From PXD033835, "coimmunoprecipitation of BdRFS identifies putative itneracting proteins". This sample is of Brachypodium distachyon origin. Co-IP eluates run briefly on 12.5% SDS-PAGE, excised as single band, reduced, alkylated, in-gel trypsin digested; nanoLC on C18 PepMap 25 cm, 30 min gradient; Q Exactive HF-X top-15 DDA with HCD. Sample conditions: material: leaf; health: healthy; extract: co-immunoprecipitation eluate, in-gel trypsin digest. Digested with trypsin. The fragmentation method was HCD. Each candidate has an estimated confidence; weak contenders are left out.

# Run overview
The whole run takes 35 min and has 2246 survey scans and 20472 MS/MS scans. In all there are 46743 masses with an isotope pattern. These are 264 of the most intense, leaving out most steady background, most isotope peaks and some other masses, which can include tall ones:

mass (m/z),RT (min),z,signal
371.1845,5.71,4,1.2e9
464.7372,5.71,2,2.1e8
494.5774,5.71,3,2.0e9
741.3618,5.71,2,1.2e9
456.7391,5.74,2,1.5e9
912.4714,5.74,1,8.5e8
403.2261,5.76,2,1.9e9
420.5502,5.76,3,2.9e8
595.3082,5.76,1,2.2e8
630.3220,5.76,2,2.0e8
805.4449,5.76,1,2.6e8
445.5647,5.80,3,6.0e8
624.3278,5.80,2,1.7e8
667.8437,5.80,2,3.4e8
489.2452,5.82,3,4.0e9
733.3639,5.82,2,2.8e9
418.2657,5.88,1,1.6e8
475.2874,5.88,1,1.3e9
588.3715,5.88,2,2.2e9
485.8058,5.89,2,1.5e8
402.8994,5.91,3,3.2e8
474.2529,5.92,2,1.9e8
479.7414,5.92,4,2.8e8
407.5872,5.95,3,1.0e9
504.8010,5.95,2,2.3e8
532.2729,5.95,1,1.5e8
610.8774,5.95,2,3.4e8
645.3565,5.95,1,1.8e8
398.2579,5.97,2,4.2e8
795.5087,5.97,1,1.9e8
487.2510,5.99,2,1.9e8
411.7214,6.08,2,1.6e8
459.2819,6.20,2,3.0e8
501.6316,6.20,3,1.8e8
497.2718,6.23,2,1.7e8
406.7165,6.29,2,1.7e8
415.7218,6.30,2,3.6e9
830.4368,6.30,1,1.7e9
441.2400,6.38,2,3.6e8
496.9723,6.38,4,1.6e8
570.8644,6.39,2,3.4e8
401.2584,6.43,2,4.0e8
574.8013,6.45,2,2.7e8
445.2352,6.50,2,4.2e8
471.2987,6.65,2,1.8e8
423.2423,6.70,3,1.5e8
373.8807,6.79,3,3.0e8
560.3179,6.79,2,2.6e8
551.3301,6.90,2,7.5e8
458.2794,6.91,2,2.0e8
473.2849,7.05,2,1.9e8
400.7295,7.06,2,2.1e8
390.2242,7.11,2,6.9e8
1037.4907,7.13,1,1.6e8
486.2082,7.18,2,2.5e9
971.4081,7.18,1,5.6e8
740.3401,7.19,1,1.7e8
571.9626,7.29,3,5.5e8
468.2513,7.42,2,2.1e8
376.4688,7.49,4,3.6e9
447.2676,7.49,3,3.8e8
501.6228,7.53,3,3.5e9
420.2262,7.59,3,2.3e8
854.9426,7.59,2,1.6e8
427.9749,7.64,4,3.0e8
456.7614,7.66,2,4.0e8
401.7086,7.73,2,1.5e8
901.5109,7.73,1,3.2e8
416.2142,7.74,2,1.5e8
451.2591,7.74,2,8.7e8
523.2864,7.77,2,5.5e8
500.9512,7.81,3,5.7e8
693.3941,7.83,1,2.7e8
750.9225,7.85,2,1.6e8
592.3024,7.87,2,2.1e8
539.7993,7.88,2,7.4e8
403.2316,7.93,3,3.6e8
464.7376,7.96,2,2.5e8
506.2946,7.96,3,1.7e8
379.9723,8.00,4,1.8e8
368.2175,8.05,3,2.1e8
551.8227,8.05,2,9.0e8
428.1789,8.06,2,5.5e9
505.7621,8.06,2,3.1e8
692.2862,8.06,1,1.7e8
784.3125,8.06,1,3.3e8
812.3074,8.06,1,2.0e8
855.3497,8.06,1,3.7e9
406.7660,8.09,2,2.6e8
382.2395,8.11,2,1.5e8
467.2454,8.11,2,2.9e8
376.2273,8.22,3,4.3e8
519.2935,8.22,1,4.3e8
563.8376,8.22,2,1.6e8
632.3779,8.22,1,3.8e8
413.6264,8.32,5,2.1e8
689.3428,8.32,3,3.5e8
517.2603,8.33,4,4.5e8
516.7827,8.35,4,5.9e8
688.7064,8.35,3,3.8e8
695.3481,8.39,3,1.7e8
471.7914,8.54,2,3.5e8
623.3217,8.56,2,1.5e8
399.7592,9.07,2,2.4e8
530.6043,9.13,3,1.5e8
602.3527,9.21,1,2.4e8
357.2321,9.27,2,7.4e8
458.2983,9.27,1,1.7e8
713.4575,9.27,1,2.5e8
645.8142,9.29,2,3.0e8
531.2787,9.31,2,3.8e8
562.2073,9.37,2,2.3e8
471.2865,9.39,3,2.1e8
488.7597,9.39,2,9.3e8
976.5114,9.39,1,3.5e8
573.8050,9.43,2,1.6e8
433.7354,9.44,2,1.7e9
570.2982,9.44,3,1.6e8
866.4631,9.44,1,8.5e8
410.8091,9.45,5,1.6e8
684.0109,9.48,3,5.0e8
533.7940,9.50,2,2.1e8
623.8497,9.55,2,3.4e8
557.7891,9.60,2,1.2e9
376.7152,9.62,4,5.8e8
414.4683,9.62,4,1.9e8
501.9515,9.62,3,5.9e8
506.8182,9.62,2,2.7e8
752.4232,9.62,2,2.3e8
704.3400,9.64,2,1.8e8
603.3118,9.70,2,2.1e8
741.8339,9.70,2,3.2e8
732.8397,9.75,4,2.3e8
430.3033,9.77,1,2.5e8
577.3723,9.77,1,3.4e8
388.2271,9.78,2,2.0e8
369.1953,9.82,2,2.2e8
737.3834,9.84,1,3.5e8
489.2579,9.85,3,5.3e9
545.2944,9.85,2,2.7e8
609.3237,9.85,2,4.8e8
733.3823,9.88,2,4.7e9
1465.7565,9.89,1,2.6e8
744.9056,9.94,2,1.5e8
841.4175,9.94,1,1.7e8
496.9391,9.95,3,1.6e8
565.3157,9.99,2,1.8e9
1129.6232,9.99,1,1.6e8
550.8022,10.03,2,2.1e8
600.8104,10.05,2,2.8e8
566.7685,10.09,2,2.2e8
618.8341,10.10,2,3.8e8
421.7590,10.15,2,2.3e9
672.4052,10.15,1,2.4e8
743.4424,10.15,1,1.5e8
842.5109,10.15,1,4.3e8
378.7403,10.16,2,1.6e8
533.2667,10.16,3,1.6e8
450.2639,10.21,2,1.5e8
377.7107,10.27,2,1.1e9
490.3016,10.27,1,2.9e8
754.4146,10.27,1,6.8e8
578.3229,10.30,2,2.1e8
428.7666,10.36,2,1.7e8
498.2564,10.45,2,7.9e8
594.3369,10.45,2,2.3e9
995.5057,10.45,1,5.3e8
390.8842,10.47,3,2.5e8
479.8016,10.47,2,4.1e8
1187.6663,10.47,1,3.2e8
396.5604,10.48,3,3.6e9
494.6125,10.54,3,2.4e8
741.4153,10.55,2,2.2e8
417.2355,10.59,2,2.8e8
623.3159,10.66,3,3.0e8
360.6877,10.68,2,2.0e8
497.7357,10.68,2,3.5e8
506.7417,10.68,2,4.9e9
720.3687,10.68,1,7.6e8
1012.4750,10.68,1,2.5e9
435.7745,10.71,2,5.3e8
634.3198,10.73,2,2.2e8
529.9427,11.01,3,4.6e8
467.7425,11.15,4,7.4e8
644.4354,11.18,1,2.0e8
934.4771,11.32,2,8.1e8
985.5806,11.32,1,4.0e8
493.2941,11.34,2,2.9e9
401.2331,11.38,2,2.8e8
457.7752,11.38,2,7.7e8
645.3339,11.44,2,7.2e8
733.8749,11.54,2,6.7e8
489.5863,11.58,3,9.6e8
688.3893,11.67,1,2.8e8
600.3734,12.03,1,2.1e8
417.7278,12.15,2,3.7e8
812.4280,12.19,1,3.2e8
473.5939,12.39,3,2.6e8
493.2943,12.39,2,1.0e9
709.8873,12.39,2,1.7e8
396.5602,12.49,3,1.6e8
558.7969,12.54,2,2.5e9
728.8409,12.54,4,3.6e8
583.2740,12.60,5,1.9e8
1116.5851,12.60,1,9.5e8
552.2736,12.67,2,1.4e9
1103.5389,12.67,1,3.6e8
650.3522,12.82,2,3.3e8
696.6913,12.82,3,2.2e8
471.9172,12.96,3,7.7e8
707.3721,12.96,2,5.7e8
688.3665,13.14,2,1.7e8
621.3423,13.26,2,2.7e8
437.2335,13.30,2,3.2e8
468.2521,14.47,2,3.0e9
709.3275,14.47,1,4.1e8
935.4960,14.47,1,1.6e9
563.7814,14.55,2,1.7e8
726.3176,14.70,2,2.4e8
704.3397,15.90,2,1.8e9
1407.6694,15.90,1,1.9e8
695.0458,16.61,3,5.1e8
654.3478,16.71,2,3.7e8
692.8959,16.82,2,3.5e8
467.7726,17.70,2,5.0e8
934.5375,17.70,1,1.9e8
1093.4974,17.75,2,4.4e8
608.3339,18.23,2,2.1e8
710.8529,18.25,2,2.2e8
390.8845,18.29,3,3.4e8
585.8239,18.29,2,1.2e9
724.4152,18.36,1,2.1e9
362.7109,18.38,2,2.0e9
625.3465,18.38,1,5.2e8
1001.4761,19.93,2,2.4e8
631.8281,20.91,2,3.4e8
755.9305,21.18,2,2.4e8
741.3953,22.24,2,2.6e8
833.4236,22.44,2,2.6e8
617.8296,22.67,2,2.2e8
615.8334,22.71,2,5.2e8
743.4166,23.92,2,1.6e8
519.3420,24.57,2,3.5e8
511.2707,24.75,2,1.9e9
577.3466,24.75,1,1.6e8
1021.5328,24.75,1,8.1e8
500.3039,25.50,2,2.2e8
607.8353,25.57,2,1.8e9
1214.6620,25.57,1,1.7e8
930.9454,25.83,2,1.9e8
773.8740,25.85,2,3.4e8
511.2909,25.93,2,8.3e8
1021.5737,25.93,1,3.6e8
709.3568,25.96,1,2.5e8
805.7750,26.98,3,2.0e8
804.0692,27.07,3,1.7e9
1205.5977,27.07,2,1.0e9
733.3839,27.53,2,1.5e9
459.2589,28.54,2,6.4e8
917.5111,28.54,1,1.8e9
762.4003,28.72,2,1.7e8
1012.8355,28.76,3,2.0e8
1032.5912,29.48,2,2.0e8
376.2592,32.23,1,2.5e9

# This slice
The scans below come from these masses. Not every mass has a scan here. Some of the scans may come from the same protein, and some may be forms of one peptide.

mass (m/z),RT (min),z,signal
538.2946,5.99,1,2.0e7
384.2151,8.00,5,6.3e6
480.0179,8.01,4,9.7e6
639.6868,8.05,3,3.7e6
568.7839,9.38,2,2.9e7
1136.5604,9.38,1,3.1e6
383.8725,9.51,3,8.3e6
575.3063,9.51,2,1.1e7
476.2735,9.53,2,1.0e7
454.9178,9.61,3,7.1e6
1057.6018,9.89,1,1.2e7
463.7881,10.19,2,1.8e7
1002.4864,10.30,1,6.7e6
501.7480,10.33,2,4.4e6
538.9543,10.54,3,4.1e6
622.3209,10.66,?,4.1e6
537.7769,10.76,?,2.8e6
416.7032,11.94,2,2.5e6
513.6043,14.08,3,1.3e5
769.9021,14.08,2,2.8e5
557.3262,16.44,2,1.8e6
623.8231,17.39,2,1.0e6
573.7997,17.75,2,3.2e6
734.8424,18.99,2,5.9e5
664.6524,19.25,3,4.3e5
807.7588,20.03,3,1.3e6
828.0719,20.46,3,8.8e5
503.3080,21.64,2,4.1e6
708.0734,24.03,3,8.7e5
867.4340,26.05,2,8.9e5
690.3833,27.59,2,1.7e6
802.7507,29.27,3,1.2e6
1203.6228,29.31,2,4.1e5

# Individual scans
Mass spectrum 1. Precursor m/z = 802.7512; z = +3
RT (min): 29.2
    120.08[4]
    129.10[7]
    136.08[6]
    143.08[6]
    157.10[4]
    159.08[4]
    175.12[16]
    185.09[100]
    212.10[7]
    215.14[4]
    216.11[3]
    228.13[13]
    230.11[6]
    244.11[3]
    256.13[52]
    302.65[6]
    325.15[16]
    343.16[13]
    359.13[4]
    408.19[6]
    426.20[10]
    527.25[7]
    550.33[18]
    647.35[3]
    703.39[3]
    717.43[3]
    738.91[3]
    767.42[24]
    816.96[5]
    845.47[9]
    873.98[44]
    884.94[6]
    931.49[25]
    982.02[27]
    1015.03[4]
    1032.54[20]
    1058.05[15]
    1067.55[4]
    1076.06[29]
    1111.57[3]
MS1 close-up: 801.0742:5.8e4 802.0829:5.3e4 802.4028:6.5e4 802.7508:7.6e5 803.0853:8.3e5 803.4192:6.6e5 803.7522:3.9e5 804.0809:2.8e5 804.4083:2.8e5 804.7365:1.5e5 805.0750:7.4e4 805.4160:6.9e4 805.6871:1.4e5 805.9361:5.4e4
Fragment matches:
175.12	y1
550.33	y4
703.39	y12++
738.91	y13++
767.42	y14++
816.96	y15++
845.47	y16++
873.98	y17++
931.49	y18++
982.02	y19++
1032.54	y20++
1076.06	y21++
1111.57	y22++
185.09	b2
256.13	b3
343.16	b4
647.35	y5-H2O
1067.55	y21-NH3++
325.15	b4-H2O
426.20	b5-H2O
527.25	b6-H2O
157.10	a2
228.13	a3
143.08	internal-AA
159.08	internal-AS
212.10	internal-AAS-H2O
215.14	internal-LT
230.11	internal-AAS
136.08	Y immonium
Peptide: [Acetyl]-AAASTTDGGVGAILTAGERDYLVR
Probability: 99%
Protein: protein-disulfide reductase (LOC100841918, I1GT10)

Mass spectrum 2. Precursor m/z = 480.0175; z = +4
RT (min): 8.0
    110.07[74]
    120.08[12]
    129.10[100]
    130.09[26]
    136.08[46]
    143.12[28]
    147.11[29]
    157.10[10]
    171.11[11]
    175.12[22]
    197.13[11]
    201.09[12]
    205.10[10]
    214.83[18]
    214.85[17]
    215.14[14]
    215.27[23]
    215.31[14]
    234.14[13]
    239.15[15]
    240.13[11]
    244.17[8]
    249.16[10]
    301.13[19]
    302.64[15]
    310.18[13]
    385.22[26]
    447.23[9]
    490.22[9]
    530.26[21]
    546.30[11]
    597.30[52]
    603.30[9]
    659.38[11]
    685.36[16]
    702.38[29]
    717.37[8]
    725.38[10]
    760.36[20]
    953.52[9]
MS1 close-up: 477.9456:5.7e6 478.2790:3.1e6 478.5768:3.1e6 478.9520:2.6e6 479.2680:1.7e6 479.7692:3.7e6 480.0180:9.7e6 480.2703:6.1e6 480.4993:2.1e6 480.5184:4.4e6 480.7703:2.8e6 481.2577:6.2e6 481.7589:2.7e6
Fragment matches:
147.11	y1
234.14	y2
385.22	b3
597.30	b5
760.36	b6
129.10	y1-H2O
130.09	y1-NH3
110.07	H immonium
136.08	Y immonium
Peptide: IRDPDYHVALRPHLSK
Probability: 90%
Protein: phosphoenolpyruvate carboxylase (LOC100845336, I1IPB7)

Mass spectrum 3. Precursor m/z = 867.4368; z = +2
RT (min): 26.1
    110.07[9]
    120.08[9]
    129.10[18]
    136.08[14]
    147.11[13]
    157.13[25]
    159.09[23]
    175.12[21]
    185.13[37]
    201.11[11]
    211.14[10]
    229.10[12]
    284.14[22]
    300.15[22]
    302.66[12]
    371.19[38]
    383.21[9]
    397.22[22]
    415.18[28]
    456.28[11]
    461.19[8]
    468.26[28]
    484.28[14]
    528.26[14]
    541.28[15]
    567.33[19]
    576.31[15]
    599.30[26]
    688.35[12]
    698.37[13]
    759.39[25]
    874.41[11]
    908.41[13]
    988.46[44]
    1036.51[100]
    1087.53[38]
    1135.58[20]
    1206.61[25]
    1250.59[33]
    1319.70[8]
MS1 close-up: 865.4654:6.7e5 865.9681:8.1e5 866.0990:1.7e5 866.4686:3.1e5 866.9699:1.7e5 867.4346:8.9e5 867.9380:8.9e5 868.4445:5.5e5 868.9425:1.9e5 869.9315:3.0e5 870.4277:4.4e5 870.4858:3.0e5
Fragment matches:
147.11	y1
576.31	y5
1036.51	y9
1135.58	y10
1206.61	y11
1319.70	y12
229.10	b2
415.18	b3
528.26	b4
599.30	b5
698.37	b6
129.10	y1-H2O
201.11	a2
397.22	internal-PWL
468.26	internal-PWLA
567.33	internal-PWLAV
120.08	F immonium
159.09	W immonium
Peptide: MPWLAVPFTDSEGRK
Probability: 99%
Protein: protein-disulfide reductase (LOC100841918, I1GT10)

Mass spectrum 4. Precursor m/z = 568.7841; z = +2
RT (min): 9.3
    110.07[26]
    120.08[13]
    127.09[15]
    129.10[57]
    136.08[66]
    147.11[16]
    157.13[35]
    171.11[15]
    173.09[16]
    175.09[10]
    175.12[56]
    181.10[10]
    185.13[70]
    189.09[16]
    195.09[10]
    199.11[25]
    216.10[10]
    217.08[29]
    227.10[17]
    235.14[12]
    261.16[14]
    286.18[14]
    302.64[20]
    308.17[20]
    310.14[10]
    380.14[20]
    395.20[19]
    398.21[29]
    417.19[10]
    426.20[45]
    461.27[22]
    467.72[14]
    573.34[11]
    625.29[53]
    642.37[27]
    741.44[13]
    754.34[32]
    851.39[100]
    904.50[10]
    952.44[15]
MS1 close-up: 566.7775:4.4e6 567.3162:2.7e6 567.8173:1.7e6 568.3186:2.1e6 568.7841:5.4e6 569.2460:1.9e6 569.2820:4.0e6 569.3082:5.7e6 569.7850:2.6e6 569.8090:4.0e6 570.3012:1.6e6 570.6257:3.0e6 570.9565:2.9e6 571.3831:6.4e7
Fragment matches:
175.12	y1
395.20	y3
625.29	y5
754.34	y6
851.39	y7
426.20	y7++
952.44	y8
185.13	b2
286.18	b3
417.19	y7-H2O++
467.72	y8-H2O++
157.13	a2
171.11	internal-TP-CO
173.09	internal-AT
181.10	internal-TP-H2O
199.11	internal-TP
227.10	internal-PE
136.08	Y immonium
Peptide: LATPETEYGR
Probability: 99%
Protein: phosphoenolpyruvate carboxylase (LOC100845336, I1IPB7)

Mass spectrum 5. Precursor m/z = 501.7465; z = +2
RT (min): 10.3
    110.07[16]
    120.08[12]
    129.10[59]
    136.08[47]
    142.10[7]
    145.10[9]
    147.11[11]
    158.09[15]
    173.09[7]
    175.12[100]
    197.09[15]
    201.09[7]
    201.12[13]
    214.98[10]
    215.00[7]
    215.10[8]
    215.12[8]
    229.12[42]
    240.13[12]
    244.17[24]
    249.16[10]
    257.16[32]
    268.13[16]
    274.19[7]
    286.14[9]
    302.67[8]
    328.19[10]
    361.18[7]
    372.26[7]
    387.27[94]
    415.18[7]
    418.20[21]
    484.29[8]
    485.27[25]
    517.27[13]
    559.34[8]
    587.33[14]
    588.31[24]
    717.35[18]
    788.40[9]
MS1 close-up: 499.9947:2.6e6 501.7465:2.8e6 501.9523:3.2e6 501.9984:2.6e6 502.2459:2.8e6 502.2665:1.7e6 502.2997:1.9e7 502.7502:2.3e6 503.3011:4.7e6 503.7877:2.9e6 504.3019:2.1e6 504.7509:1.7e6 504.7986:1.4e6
Fragment matches:
175.12	y1
361.18	y3
418.20	y4
517.27	y5
588.31	y6
717.35	y7
788.40	y8
215.10	b2
286.14	b3
415.18	b4
158.09	y1-NH3
197.09	b2-H2O
268.13	b3-H2O
Peptide: [Acetyl]-ATAEAVGGER
Probability: 99%
Protein: UspA domain-containing protein (LOC100836025, I1HLK3)

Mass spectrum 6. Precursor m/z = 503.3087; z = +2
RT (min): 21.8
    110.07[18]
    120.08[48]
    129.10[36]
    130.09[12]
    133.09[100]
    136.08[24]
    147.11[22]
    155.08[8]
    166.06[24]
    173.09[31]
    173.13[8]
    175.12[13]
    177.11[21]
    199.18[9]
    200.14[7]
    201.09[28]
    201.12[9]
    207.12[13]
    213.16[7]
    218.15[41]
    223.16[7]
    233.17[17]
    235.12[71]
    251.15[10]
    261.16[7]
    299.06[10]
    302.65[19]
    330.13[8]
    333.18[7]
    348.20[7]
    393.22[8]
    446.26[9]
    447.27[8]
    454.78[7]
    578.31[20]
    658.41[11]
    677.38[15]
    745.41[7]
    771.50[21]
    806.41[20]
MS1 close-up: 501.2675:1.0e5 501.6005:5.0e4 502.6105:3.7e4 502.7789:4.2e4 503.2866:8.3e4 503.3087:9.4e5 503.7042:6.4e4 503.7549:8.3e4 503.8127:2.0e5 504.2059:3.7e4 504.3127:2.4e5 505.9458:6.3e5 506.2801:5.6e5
Fragment matches:
147.11	y1
218.15	y2
333.18	y3
446.26	y4
658.41	y6
771.50	y7
454.78	y8++
235.12	b2
348.20	b3
447.27	b4
129.10	y1-H2O
130.09	y1-NH3
200.14	y2-H2O
201.12	y2-NH3
207.12	a2
110.07	H immonium
Peptide: PHLVILDAK
Probability: 99%
Protein: protein-disulfide reductase (LOC100841918, I1GT10)

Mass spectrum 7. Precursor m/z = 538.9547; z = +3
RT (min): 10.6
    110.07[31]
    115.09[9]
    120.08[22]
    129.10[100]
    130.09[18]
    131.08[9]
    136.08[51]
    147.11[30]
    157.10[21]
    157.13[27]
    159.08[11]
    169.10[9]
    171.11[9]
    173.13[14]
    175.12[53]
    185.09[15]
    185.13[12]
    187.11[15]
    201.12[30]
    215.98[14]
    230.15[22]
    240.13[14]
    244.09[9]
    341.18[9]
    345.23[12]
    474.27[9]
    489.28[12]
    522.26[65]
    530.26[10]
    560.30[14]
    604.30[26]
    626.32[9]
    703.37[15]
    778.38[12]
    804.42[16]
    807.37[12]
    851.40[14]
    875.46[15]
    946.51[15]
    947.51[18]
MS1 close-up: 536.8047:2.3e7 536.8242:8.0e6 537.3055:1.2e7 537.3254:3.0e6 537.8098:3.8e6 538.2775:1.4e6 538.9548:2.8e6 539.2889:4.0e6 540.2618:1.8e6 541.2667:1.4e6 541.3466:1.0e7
Fragment matches:
175.12	y1
489.28	y4
604.30	y5
703.37	y6
804.42	y7
875.46	y8
946.51	y9
185.13	b2
157.13	a2
Peptide: ALPSAGTAAATVDDAKR
Probability: 99%
Protein: Fe-S cluster assembly factor HCF101, chloroplastic (LOC100827268, A0A0Q3R8I6)

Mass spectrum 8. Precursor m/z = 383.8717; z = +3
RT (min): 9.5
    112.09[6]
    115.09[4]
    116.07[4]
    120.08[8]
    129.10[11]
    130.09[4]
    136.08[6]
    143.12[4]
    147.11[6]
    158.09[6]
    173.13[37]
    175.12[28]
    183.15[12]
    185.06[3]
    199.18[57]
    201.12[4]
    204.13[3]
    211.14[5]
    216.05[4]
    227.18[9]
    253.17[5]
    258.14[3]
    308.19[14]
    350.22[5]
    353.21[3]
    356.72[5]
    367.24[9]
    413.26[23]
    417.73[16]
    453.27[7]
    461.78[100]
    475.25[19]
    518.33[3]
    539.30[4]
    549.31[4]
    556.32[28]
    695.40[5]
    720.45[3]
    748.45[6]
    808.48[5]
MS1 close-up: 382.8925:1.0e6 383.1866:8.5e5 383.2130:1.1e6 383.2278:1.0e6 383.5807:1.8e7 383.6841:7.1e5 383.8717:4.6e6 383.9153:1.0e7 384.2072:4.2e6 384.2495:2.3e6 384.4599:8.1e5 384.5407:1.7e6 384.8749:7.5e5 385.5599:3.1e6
Fragment matches:
175.12	y1
549.31	y4
353.21	y5++
417.73	y6++
475.25	y7++
201.12	b2
158.09	y1-NH3
173.13	a2
112.09	R-NH3 immonium
120.08	F immonium
Peptide: SLDERFQVR
Probability: 99%
Protein: protein-disulfide reductase (LOC100841918, I1GT10)

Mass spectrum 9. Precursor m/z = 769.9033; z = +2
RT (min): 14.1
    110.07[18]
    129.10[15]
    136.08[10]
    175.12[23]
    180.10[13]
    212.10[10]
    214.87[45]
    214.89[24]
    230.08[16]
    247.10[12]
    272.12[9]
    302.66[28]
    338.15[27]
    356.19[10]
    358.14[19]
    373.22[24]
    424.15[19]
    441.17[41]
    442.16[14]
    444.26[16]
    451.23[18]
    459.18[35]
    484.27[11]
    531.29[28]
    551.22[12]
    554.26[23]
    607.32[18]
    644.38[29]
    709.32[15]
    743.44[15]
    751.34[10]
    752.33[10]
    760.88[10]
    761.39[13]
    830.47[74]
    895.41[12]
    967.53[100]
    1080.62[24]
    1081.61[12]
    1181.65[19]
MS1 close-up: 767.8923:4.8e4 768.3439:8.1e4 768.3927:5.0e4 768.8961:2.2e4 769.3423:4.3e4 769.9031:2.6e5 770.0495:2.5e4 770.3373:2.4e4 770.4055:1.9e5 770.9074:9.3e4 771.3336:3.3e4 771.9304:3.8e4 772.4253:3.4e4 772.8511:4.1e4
Fragment matches:
175.12	y1
373.22	y3
444.26	y4
531.29	y5
644.38	y6
743.44	y7
830.47	y8
967.53	y9
484.27	y9++
1080.62	y10
1181.65	y11
230.08	b2
358.14	b3
459.18	b4
709.32	b6
895.41	b8
356.19	y3-NH3
441.17	b4-H2O
442.16	b4-NH3
554.26	b5-H2O
760.88	prec-H2O++
761.39	prec-NH3++
110.07	H immonium
Peptide: DNQTIHSVLSAPTR
Probability: 99%
Protein: protein-disulfide reductase (LOC100841918, I1GT10)

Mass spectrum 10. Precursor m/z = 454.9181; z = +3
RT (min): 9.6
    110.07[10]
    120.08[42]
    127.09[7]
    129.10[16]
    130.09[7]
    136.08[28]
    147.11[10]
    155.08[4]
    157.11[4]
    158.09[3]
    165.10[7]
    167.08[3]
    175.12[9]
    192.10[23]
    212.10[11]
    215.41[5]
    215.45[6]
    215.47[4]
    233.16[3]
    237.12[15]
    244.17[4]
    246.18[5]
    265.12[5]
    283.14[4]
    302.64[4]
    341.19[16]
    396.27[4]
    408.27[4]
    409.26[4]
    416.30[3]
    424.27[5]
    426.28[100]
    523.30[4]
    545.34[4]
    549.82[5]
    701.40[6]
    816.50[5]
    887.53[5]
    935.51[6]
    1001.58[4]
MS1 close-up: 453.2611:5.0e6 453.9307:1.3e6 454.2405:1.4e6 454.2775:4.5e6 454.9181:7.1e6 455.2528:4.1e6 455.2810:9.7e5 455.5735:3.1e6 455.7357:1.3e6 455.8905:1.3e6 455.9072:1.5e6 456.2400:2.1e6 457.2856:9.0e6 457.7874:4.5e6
Fragment matches:
147.11	y1
416.30	y3
545.34	y4
816.50	y7
887.53	y8
1001.58	y9
549.82	y10++
265.12	b2
129.10	y1-H2O
130.09	y1-NH3
237.12	a2
283.14	internal-PNA
136.08	Y immonium
Peptide: YTPNAGTLELRK
Probability: 99%
Protein: Bifunctional aspartate aminotransferase and glutamate/aspartate-prephenate aminotransferase (BRADI_2g56330v3, A0A0Q3RCE5)

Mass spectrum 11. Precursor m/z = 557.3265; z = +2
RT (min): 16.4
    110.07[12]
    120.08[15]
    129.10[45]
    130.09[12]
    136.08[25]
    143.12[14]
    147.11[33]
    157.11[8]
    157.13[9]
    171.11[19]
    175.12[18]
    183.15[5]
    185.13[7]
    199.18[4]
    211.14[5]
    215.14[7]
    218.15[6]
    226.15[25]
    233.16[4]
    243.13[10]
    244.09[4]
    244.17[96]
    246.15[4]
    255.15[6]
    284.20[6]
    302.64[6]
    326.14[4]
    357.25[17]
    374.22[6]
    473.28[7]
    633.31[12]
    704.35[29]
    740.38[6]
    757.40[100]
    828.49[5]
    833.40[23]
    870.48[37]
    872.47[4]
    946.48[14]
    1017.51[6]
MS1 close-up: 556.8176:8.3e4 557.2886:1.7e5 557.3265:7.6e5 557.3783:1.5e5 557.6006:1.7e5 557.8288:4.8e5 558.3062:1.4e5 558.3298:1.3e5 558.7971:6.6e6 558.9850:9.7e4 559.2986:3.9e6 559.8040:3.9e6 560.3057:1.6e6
Fragment matches:
147.11	y1
244.17	y2
357.25	y3
757.40	b7
870.48	b8
129.10	y1-H2O
130.09	y1-NH3
226.15	y2-H2O
740.38	b7-NH3
183.15	internal-PL-CO
211.14	internal-PL
244.09	internal-GAD
120.08	F immonium
Peptide: RPLFGADLPK
Probability: 85%
Protein: phosphoenolpyruvate carboxylase (LOC100845336, I1IPB7)

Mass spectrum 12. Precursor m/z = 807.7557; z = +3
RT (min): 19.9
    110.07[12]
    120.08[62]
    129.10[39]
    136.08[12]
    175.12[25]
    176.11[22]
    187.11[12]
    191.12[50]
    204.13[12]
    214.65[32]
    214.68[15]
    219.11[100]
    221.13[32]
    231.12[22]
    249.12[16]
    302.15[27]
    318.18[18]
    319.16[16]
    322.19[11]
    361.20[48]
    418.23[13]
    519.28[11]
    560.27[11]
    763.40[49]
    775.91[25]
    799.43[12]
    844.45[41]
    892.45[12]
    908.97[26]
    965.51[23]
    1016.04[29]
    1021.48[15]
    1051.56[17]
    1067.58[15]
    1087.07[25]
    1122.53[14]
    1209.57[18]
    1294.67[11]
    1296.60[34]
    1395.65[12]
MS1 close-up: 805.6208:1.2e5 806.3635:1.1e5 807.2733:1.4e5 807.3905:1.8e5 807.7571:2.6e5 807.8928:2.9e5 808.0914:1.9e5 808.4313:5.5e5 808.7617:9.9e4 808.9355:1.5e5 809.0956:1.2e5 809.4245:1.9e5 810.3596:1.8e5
Fragment matches:
175.12	y1
361.20	y2
775.91	y13++
844.45	y14++
908.97	y15++
965.51	y16++
1016.04	y17++
1051.56	y18++
1087.07	y19++
249.12	b2
231.12	b2-H2O
302.15	b3-H2O
221.13	a2
110.07	H immonium
120.08	F immonium
Peptide: FTAATLEHGMRPPISPKPEWR
Probability: 90%
Protein: phosphoenolpyruvate carboxylase (LOC100845336, I1IPB7)

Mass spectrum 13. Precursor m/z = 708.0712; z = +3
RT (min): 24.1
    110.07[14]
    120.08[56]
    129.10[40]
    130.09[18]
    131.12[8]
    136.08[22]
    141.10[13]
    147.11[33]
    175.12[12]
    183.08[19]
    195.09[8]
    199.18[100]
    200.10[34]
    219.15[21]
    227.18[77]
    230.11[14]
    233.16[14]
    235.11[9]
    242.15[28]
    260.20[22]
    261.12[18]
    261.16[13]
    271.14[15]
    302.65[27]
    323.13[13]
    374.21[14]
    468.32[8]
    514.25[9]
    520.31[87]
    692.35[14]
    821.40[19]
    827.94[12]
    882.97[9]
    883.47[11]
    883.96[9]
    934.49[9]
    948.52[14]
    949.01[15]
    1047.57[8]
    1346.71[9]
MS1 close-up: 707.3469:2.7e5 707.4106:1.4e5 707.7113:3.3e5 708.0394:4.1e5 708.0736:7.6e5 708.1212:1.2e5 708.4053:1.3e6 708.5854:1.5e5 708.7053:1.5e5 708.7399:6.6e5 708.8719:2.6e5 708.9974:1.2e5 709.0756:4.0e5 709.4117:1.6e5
Fragment matches:
147.11	y1
260.20	y2
520.31	y4
692.35	y6
821.40	y7
934.49	y8
1047.57	y9
827.94	y15++
948.52	y17++
227.18	b2
468.32	b4
129.10	y1-H2O
130.09	y1-NH3
882.97	y16-H2O++
883.47	y16-NH3++
199.18	a2
195.09	internal-GH
242.15	internal-LQ
261.12	internal-PY
374.21	internal-PYL
110.07	H immonium
136.08	Y immonium
Peptide: LLLQVAGHKDLLEGDPYLK
Probability: 99%
Protein: phosphoenolpyruvate carboxylase (LOC100845336, I1IPB7)

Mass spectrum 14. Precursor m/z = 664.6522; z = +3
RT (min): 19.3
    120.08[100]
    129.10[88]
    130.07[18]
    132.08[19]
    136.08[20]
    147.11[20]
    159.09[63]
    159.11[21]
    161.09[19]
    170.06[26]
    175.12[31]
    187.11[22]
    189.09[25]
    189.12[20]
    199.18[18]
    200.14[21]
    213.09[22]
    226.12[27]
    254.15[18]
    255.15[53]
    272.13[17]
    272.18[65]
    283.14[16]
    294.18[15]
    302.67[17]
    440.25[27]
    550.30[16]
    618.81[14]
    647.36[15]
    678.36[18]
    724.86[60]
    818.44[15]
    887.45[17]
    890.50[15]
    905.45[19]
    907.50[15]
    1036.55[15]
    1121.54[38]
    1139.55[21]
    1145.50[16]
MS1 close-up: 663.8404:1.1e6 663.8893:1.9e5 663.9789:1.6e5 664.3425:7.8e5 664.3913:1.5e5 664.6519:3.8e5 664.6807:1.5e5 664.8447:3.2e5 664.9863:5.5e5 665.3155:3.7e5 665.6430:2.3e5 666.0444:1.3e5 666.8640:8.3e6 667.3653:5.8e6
Fragment matches:
175.12	y1
550.30	y4
678.36	y5
907.50	y7
1036.55	y8
618.81	y10++
724.86	y12++
272.18	a2
120.08	F immonium
159.09	W immonium
Peptide: WLEDPDAEETKQFVER
Probability: 90%
Protein: Prolyl endopeptidase (LOC100837390, A0A0Q3HIG6)

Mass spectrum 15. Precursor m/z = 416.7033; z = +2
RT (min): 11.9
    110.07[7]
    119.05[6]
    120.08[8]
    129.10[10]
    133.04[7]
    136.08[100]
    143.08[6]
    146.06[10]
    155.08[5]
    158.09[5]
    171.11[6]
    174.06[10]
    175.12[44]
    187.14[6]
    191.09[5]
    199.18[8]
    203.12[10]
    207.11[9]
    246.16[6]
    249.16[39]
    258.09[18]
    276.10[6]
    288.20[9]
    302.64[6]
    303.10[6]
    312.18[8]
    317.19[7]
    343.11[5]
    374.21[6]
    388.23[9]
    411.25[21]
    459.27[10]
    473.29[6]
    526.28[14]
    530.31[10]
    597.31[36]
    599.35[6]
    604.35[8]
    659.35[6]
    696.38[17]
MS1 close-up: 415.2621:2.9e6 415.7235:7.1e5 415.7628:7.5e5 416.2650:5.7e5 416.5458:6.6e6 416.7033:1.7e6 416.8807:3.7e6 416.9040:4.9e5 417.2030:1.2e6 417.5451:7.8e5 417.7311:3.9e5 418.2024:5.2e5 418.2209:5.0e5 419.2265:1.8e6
Fragment matches:
175.12	y1
246.16	y2
317.19	y3
388.23	y4
459.27	y5
530.31	y6
659.35	y7
174.06	b1
303.10	b2
158.09	y1-NH3
146.06	a1
Peptide: [Acetyl]-MEAAAAAR
Probability: 99%
Protein: NAD-dependent epimerase/dehydratase domain-containing protein (LOC100822207, I1GX77)

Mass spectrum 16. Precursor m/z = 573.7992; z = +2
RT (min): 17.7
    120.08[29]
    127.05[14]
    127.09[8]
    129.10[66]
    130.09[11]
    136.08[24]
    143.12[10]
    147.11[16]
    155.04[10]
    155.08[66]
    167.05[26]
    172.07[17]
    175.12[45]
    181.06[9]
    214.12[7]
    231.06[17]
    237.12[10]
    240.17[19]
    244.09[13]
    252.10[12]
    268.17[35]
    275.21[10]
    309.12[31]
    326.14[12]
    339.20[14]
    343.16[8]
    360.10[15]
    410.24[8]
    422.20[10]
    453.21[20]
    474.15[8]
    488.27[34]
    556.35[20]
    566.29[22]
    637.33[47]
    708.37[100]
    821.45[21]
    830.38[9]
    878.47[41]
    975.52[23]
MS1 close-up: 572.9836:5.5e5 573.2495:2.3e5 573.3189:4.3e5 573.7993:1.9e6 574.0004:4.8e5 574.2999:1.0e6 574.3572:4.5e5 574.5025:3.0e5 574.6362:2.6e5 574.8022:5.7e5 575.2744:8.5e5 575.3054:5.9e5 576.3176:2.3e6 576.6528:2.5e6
Fragment matches:
175.12	y1
453.21	y3
566.29	y4
637.33	y5
708.37	y6
821.45	y7
878.47	y8
975.52	y9
488.27	y9++
172.07	b2
326.14	b4
155.04	b2-NH3
252.10	b3-NH3
309.12	b4-NH3
422.20	b5-NH3
127.09	internal-PG-CO
155.08	internal-PG
268.17	internal-PGI
339.20	internal-PGIA
410.24	internal-PGIAA
136.08	Y immonium
Peptide: GNPGIAALYDR
Probability: 99%
Protein: phosphoenolpyruvate carboxylase (LOC100845336, I1IPB7)

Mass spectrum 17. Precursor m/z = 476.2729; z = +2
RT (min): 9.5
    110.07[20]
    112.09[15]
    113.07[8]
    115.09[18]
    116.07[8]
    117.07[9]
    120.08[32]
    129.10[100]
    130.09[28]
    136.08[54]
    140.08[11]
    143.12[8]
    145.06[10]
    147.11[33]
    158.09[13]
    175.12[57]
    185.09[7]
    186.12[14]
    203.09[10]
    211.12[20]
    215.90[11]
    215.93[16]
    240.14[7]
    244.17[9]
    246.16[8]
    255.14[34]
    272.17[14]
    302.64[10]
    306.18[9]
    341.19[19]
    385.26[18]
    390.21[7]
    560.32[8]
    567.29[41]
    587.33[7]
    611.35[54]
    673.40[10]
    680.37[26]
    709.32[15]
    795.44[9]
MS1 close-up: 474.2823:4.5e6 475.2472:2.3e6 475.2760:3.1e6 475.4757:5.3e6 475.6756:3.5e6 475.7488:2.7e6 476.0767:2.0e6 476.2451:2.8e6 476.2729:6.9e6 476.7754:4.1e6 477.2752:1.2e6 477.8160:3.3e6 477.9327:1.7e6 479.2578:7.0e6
Fragment matches:
175.12	y1
272.17	y2
385.26	y3
611.35	y5
306.18	y5++
185.09	b2
341.19	b3
567.29	b5
680.37	b6
158.09	y1-NH3
255.14	y2-NH3
112.09	R-NH3 immonium
Peptide: [Acetyl]-AARPEIPR
Probability: 99%
Protein: betaine-aldehyde dehydrogenase (LOC100826926, I1IYJ8)

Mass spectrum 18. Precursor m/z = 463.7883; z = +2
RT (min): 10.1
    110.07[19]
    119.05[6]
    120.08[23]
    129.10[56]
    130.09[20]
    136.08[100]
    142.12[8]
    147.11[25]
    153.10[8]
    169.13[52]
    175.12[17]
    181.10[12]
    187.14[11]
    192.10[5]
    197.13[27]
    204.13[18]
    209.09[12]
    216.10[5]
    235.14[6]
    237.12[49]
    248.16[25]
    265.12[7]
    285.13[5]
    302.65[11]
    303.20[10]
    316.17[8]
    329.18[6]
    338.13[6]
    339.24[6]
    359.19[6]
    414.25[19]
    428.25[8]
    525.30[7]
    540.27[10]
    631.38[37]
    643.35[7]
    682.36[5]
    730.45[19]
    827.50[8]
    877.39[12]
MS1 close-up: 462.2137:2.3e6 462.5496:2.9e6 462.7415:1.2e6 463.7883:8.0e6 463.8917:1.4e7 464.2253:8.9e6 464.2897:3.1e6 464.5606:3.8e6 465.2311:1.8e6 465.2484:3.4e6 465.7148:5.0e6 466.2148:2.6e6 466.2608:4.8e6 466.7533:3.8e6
Fragment matches:
147.11	y1
204.13	y2
303.20	y3
631.38	y6
730.45	y7
827.50	y8
414.25	y8++
197.13	b2
129.10	y1-H2O
130.09	y1-NH3
169.13	a2
329.18	internal-SQL
Peptide: VPVSQLVGK
Probability: 99%
Protein: protein-disulfide reductase (LOC100841918, I1GT10)

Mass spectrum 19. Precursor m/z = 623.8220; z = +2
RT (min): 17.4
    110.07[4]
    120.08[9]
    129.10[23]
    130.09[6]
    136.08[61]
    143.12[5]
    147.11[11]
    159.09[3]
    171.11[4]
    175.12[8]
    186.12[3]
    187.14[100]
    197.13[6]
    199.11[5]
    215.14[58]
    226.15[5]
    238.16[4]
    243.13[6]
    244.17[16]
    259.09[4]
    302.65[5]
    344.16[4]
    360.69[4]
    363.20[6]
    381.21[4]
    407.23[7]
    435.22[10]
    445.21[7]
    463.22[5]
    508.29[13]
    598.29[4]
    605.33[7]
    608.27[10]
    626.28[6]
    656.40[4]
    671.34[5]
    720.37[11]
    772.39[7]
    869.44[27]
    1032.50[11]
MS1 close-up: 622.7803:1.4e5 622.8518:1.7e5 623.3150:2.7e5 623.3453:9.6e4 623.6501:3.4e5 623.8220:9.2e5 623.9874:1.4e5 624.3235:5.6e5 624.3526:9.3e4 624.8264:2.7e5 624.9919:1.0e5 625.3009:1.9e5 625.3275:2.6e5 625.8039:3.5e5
Fragment matches:
147.11	y1
244.17	y2
407.23	y3
671.34	y5
772.39	y6
869.44	y7
435.22	y7++
1032.50	y8
215.14	b2
129.10	y1-H2O
130.09	y1-NH3
226.15	y2-H2O
197.13	b2-H2O
187.14	a2
171.11	internal-PT-CO
199.11	internal-PT
463.22	internal-PTYT
626.28	internal-PTYTY
136.08	Y immonium
Peptide: TLYPTYTYPK
Probability: 99%
Protein: NAD-dependent epimerase/dehydratase domain-containing protein (LOC100822207, I1GX77)

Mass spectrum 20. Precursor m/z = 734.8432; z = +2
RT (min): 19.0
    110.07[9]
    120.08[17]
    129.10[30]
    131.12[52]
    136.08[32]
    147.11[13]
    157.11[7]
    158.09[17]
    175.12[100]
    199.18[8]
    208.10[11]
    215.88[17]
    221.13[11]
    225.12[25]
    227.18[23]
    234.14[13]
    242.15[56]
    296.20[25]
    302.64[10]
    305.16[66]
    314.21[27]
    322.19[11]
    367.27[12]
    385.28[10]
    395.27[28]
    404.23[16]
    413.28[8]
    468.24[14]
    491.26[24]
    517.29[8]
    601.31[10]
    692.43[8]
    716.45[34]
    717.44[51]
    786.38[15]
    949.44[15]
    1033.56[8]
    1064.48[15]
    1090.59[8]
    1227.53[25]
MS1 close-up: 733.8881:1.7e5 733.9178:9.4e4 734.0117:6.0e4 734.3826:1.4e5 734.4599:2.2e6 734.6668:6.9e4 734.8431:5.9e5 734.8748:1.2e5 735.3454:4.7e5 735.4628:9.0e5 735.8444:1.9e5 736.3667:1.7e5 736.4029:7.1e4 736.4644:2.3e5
Fragment matches:
147.11	y1
234.14	y2
468.24	y4
786.38	y7
949.44	y8
1064.48	y9
1227.53	y10
242.15	b2
129.10	y1-H2O
225.12	b2-NH3
120.08	F immonium
136.08	Y immonium
Peptide: LQYDYGNFYASK
Probability: 99%
Protein: fructan beta-(2,1)-fructosidase (LOC100821731, I1IA86)

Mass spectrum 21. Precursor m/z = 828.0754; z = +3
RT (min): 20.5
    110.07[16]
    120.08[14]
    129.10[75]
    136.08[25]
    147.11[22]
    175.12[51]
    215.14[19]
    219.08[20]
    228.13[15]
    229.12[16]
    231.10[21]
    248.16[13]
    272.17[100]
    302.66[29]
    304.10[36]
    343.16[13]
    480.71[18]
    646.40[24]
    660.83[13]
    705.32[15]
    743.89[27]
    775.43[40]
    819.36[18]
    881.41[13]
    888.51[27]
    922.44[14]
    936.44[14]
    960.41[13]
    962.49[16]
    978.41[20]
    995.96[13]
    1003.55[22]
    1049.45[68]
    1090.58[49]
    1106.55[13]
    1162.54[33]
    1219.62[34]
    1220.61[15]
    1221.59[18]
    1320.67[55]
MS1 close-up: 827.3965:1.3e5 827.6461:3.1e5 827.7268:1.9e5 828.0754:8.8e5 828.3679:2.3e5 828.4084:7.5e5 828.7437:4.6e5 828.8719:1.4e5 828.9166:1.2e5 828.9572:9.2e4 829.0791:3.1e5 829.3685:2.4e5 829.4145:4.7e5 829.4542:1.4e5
Fragment matches:
175.12	y1
646.40	y5
775.43	y6
888.51	y7
1003.55	y8
1090.58	y9
1219.62	y10
1320.67	y11
660.83	y11++
978.41	b9
1049.45	b10
1162.54	b11
743.89	y13-H2O++
960.41	b9-H2O
480.71	b9-H2O++
215.14	internal-IT
229.12	internal-DI
231.10	internal-TE
120.08	F immonium
Peptide: KGDFAEENSAITESDIEETLKR
Probability: 90%
Protein: phosphoenolpyruvate carboxylase (LOC100845336, I1IPB7)

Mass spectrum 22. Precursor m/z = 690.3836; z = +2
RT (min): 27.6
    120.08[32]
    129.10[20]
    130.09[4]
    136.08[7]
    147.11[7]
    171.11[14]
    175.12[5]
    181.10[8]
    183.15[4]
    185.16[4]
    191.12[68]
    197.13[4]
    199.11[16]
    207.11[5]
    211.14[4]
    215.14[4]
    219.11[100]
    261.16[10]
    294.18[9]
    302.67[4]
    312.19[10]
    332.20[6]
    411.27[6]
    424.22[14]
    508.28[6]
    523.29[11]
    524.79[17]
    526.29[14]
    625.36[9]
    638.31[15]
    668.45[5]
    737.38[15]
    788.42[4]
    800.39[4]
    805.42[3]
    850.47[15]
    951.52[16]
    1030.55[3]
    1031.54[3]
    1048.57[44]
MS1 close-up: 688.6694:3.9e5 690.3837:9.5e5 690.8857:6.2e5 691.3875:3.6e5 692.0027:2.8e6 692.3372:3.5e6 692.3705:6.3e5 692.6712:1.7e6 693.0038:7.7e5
Fragment matches:
147.11	y1
261.16	y2
424.22	y3
523.29	y4
638.31	y5
737.38	y6
850.47	y7
951.52	y8
1048.57	y9
524.79	y9++
219.11	b2
332.20	b3
129.10	y1-H2O
130.09	y1-NH3
1030.55	y9-H2O
1031.54	y9-NH3
191.12	a2
171.11	internal-PT-CO
181.10	internal-PT-H2O
183.15	internal-LP-CO
197.13	internal-TL-H2O
199.11	internal-PT
211.14	internal-LP
215.14	internal-TL
294.18	internal-LPT-H2O
312.19	internal-LPT
526.29	internal-PTLVD
625.36	internal-PTLVDV
120.08	F immonium
136.08	Y immonium
Peptide: AFLPTLVDVYNK
Probability: 99%
Protein: protein-disulfide reductase (LOC100841918, I1GT10)

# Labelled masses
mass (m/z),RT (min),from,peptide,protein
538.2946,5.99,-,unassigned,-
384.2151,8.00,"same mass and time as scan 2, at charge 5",IRDPDYHVALRPHLSK,phosphoenolpyruvate carboxylase (I1IPB7)
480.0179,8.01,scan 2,IRDPDYHVALRPHLSK,phosphoenolpyruvate carboxylase (I1IPB7)
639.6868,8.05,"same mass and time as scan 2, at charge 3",IRDPDYHVALRPHLSK,phosphoenolpyruvate carboxylase (I1IPB7)
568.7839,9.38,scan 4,LATPETEYGR,phosphoenolpyruvate carboxylase (I1IPB7)
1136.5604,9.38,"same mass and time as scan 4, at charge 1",LATPETEYGR,phosphoenolpyruvate carboxylase (I1IPB7)
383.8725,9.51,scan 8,SLDERFQVR,protein-disulfide reductase (I1GT10)
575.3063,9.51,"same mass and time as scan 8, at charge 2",SLDERFQVR,protein-disulfide reductase (I1GT10)
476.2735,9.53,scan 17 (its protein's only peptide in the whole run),[Acetyl]-AARPEIPR,betaine-aldehyde dehydrogenase (I1IYJ8) (rests on one peptide)
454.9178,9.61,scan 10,YTPNAGTLELRK,Bifunctional aspartate aminotransferase and glutamate/aspartate-prephenate aminotransferase (A0A0Q3RCE5)
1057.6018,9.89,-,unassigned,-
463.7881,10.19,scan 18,VPVSQLVGK,protein-disulfide reductase (I1GT10)
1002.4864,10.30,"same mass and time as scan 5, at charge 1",[Acetyl]-ATAEAVGGER,UspA domain-containing protein (I1HLK3)
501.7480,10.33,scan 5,[Acetyl]-ATAEAVGGER,UspA domain-containing protein (I1HLK3)
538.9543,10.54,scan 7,ALPSAGTAAATVDDAKR,"Fe-S cluster assembly factor HCF101, chloroplastic (A0A0Q3R8I6)"
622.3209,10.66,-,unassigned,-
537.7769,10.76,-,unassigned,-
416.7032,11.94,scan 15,[Acetyl]-MEAAAAAR,NAD-dependent epimerase/dehydratase domain-containing protein (I1GX77)
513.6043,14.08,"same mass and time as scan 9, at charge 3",DNQTIHSVLSAPTR,protein-disulfide reductase (I1GT10)
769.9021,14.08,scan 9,DNQTIHSVLSAPTR,protein-disulfide reductase (I1GT10)
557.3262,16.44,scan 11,RPLFGADLPK,phosphoenolpyruvate carboxylase (I1IPB7)
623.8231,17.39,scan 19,TLYPTYTYPK,NAD-dependent epimerase/dehydratase domain-containing protein (I1GX77)
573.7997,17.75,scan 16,GNPGIAALYDR,phosphoenolpyruvate carboxylase (I1IPB7)
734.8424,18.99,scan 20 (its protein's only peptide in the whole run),LQYDYGNFYASK,"fructan beta-(2,1)-fructosidase (I1IA86) (rests on one peptide)"
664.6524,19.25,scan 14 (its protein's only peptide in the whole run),WLEDPDAEETKQFVER,Prolyl endopeptidase (A0A0Q3HIG6) (rests on one peptide)
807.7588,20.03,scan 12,FTAATLEHGMRPPISPKPEWR,phosphoenolpyruvate carboxylase (I1IPB7)
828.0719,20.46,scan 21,KGDFAEENSAITESDIEETLKR,phosphoenolpyruvate carboxylase (I1IPB7)
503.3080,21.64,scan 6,PHLVILDAK,protein-disulfide reductase (I1GT10)
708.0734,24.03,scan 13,LLLQVAGHKDLLEGDPYLK,phosphoenolpyruvate carboxylase (I1IPB7)
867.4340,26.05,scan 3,MPWLAVPFTDSEGRK,protein-disulfide reductase (I1GT10)
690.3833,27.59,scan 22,AFLPTLVDVYNK,protein-disulfide reductase (I1GT10)
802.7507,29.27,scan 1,[Acetyl]-AAASTTDGGVGAILTAGERDYLVR,protein-disulfide reductase (I1GT10)
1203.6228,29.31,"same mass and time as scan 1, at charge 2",[Acetyl]-AAASTTDGGVGAILTAGERDYLVR,protein-disulfide reductase (I1GT10)

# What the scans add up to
- Scans 1, 3, 6, 8, 9, 18 and 22: 7 peptides of protein-disulfide reductase (LOC100841918, I1GT10). These scans cover residues 2-25, 95-118, 121-129, 169-182, 356-364 and 380-391 of its 577 residues.
- Scans 2, 4, 11, 12, 13, 16 and 21: 7 peptides of phosphoenolpyruvate carboxylase (LOC100845336, I1IPB7). These scans cover residues 126-147, 495-504, 691-711, 741-750, 833-843, 867-885 and 909-924 of its 968 residues.
- Scans 15 and 19: 2 peptides of NAD-dependent epimerase/dehydratase domain-containing protein (LOC100822207, I1GX77). These scans cover residues 1-8 and 270-279 of its 323 residues.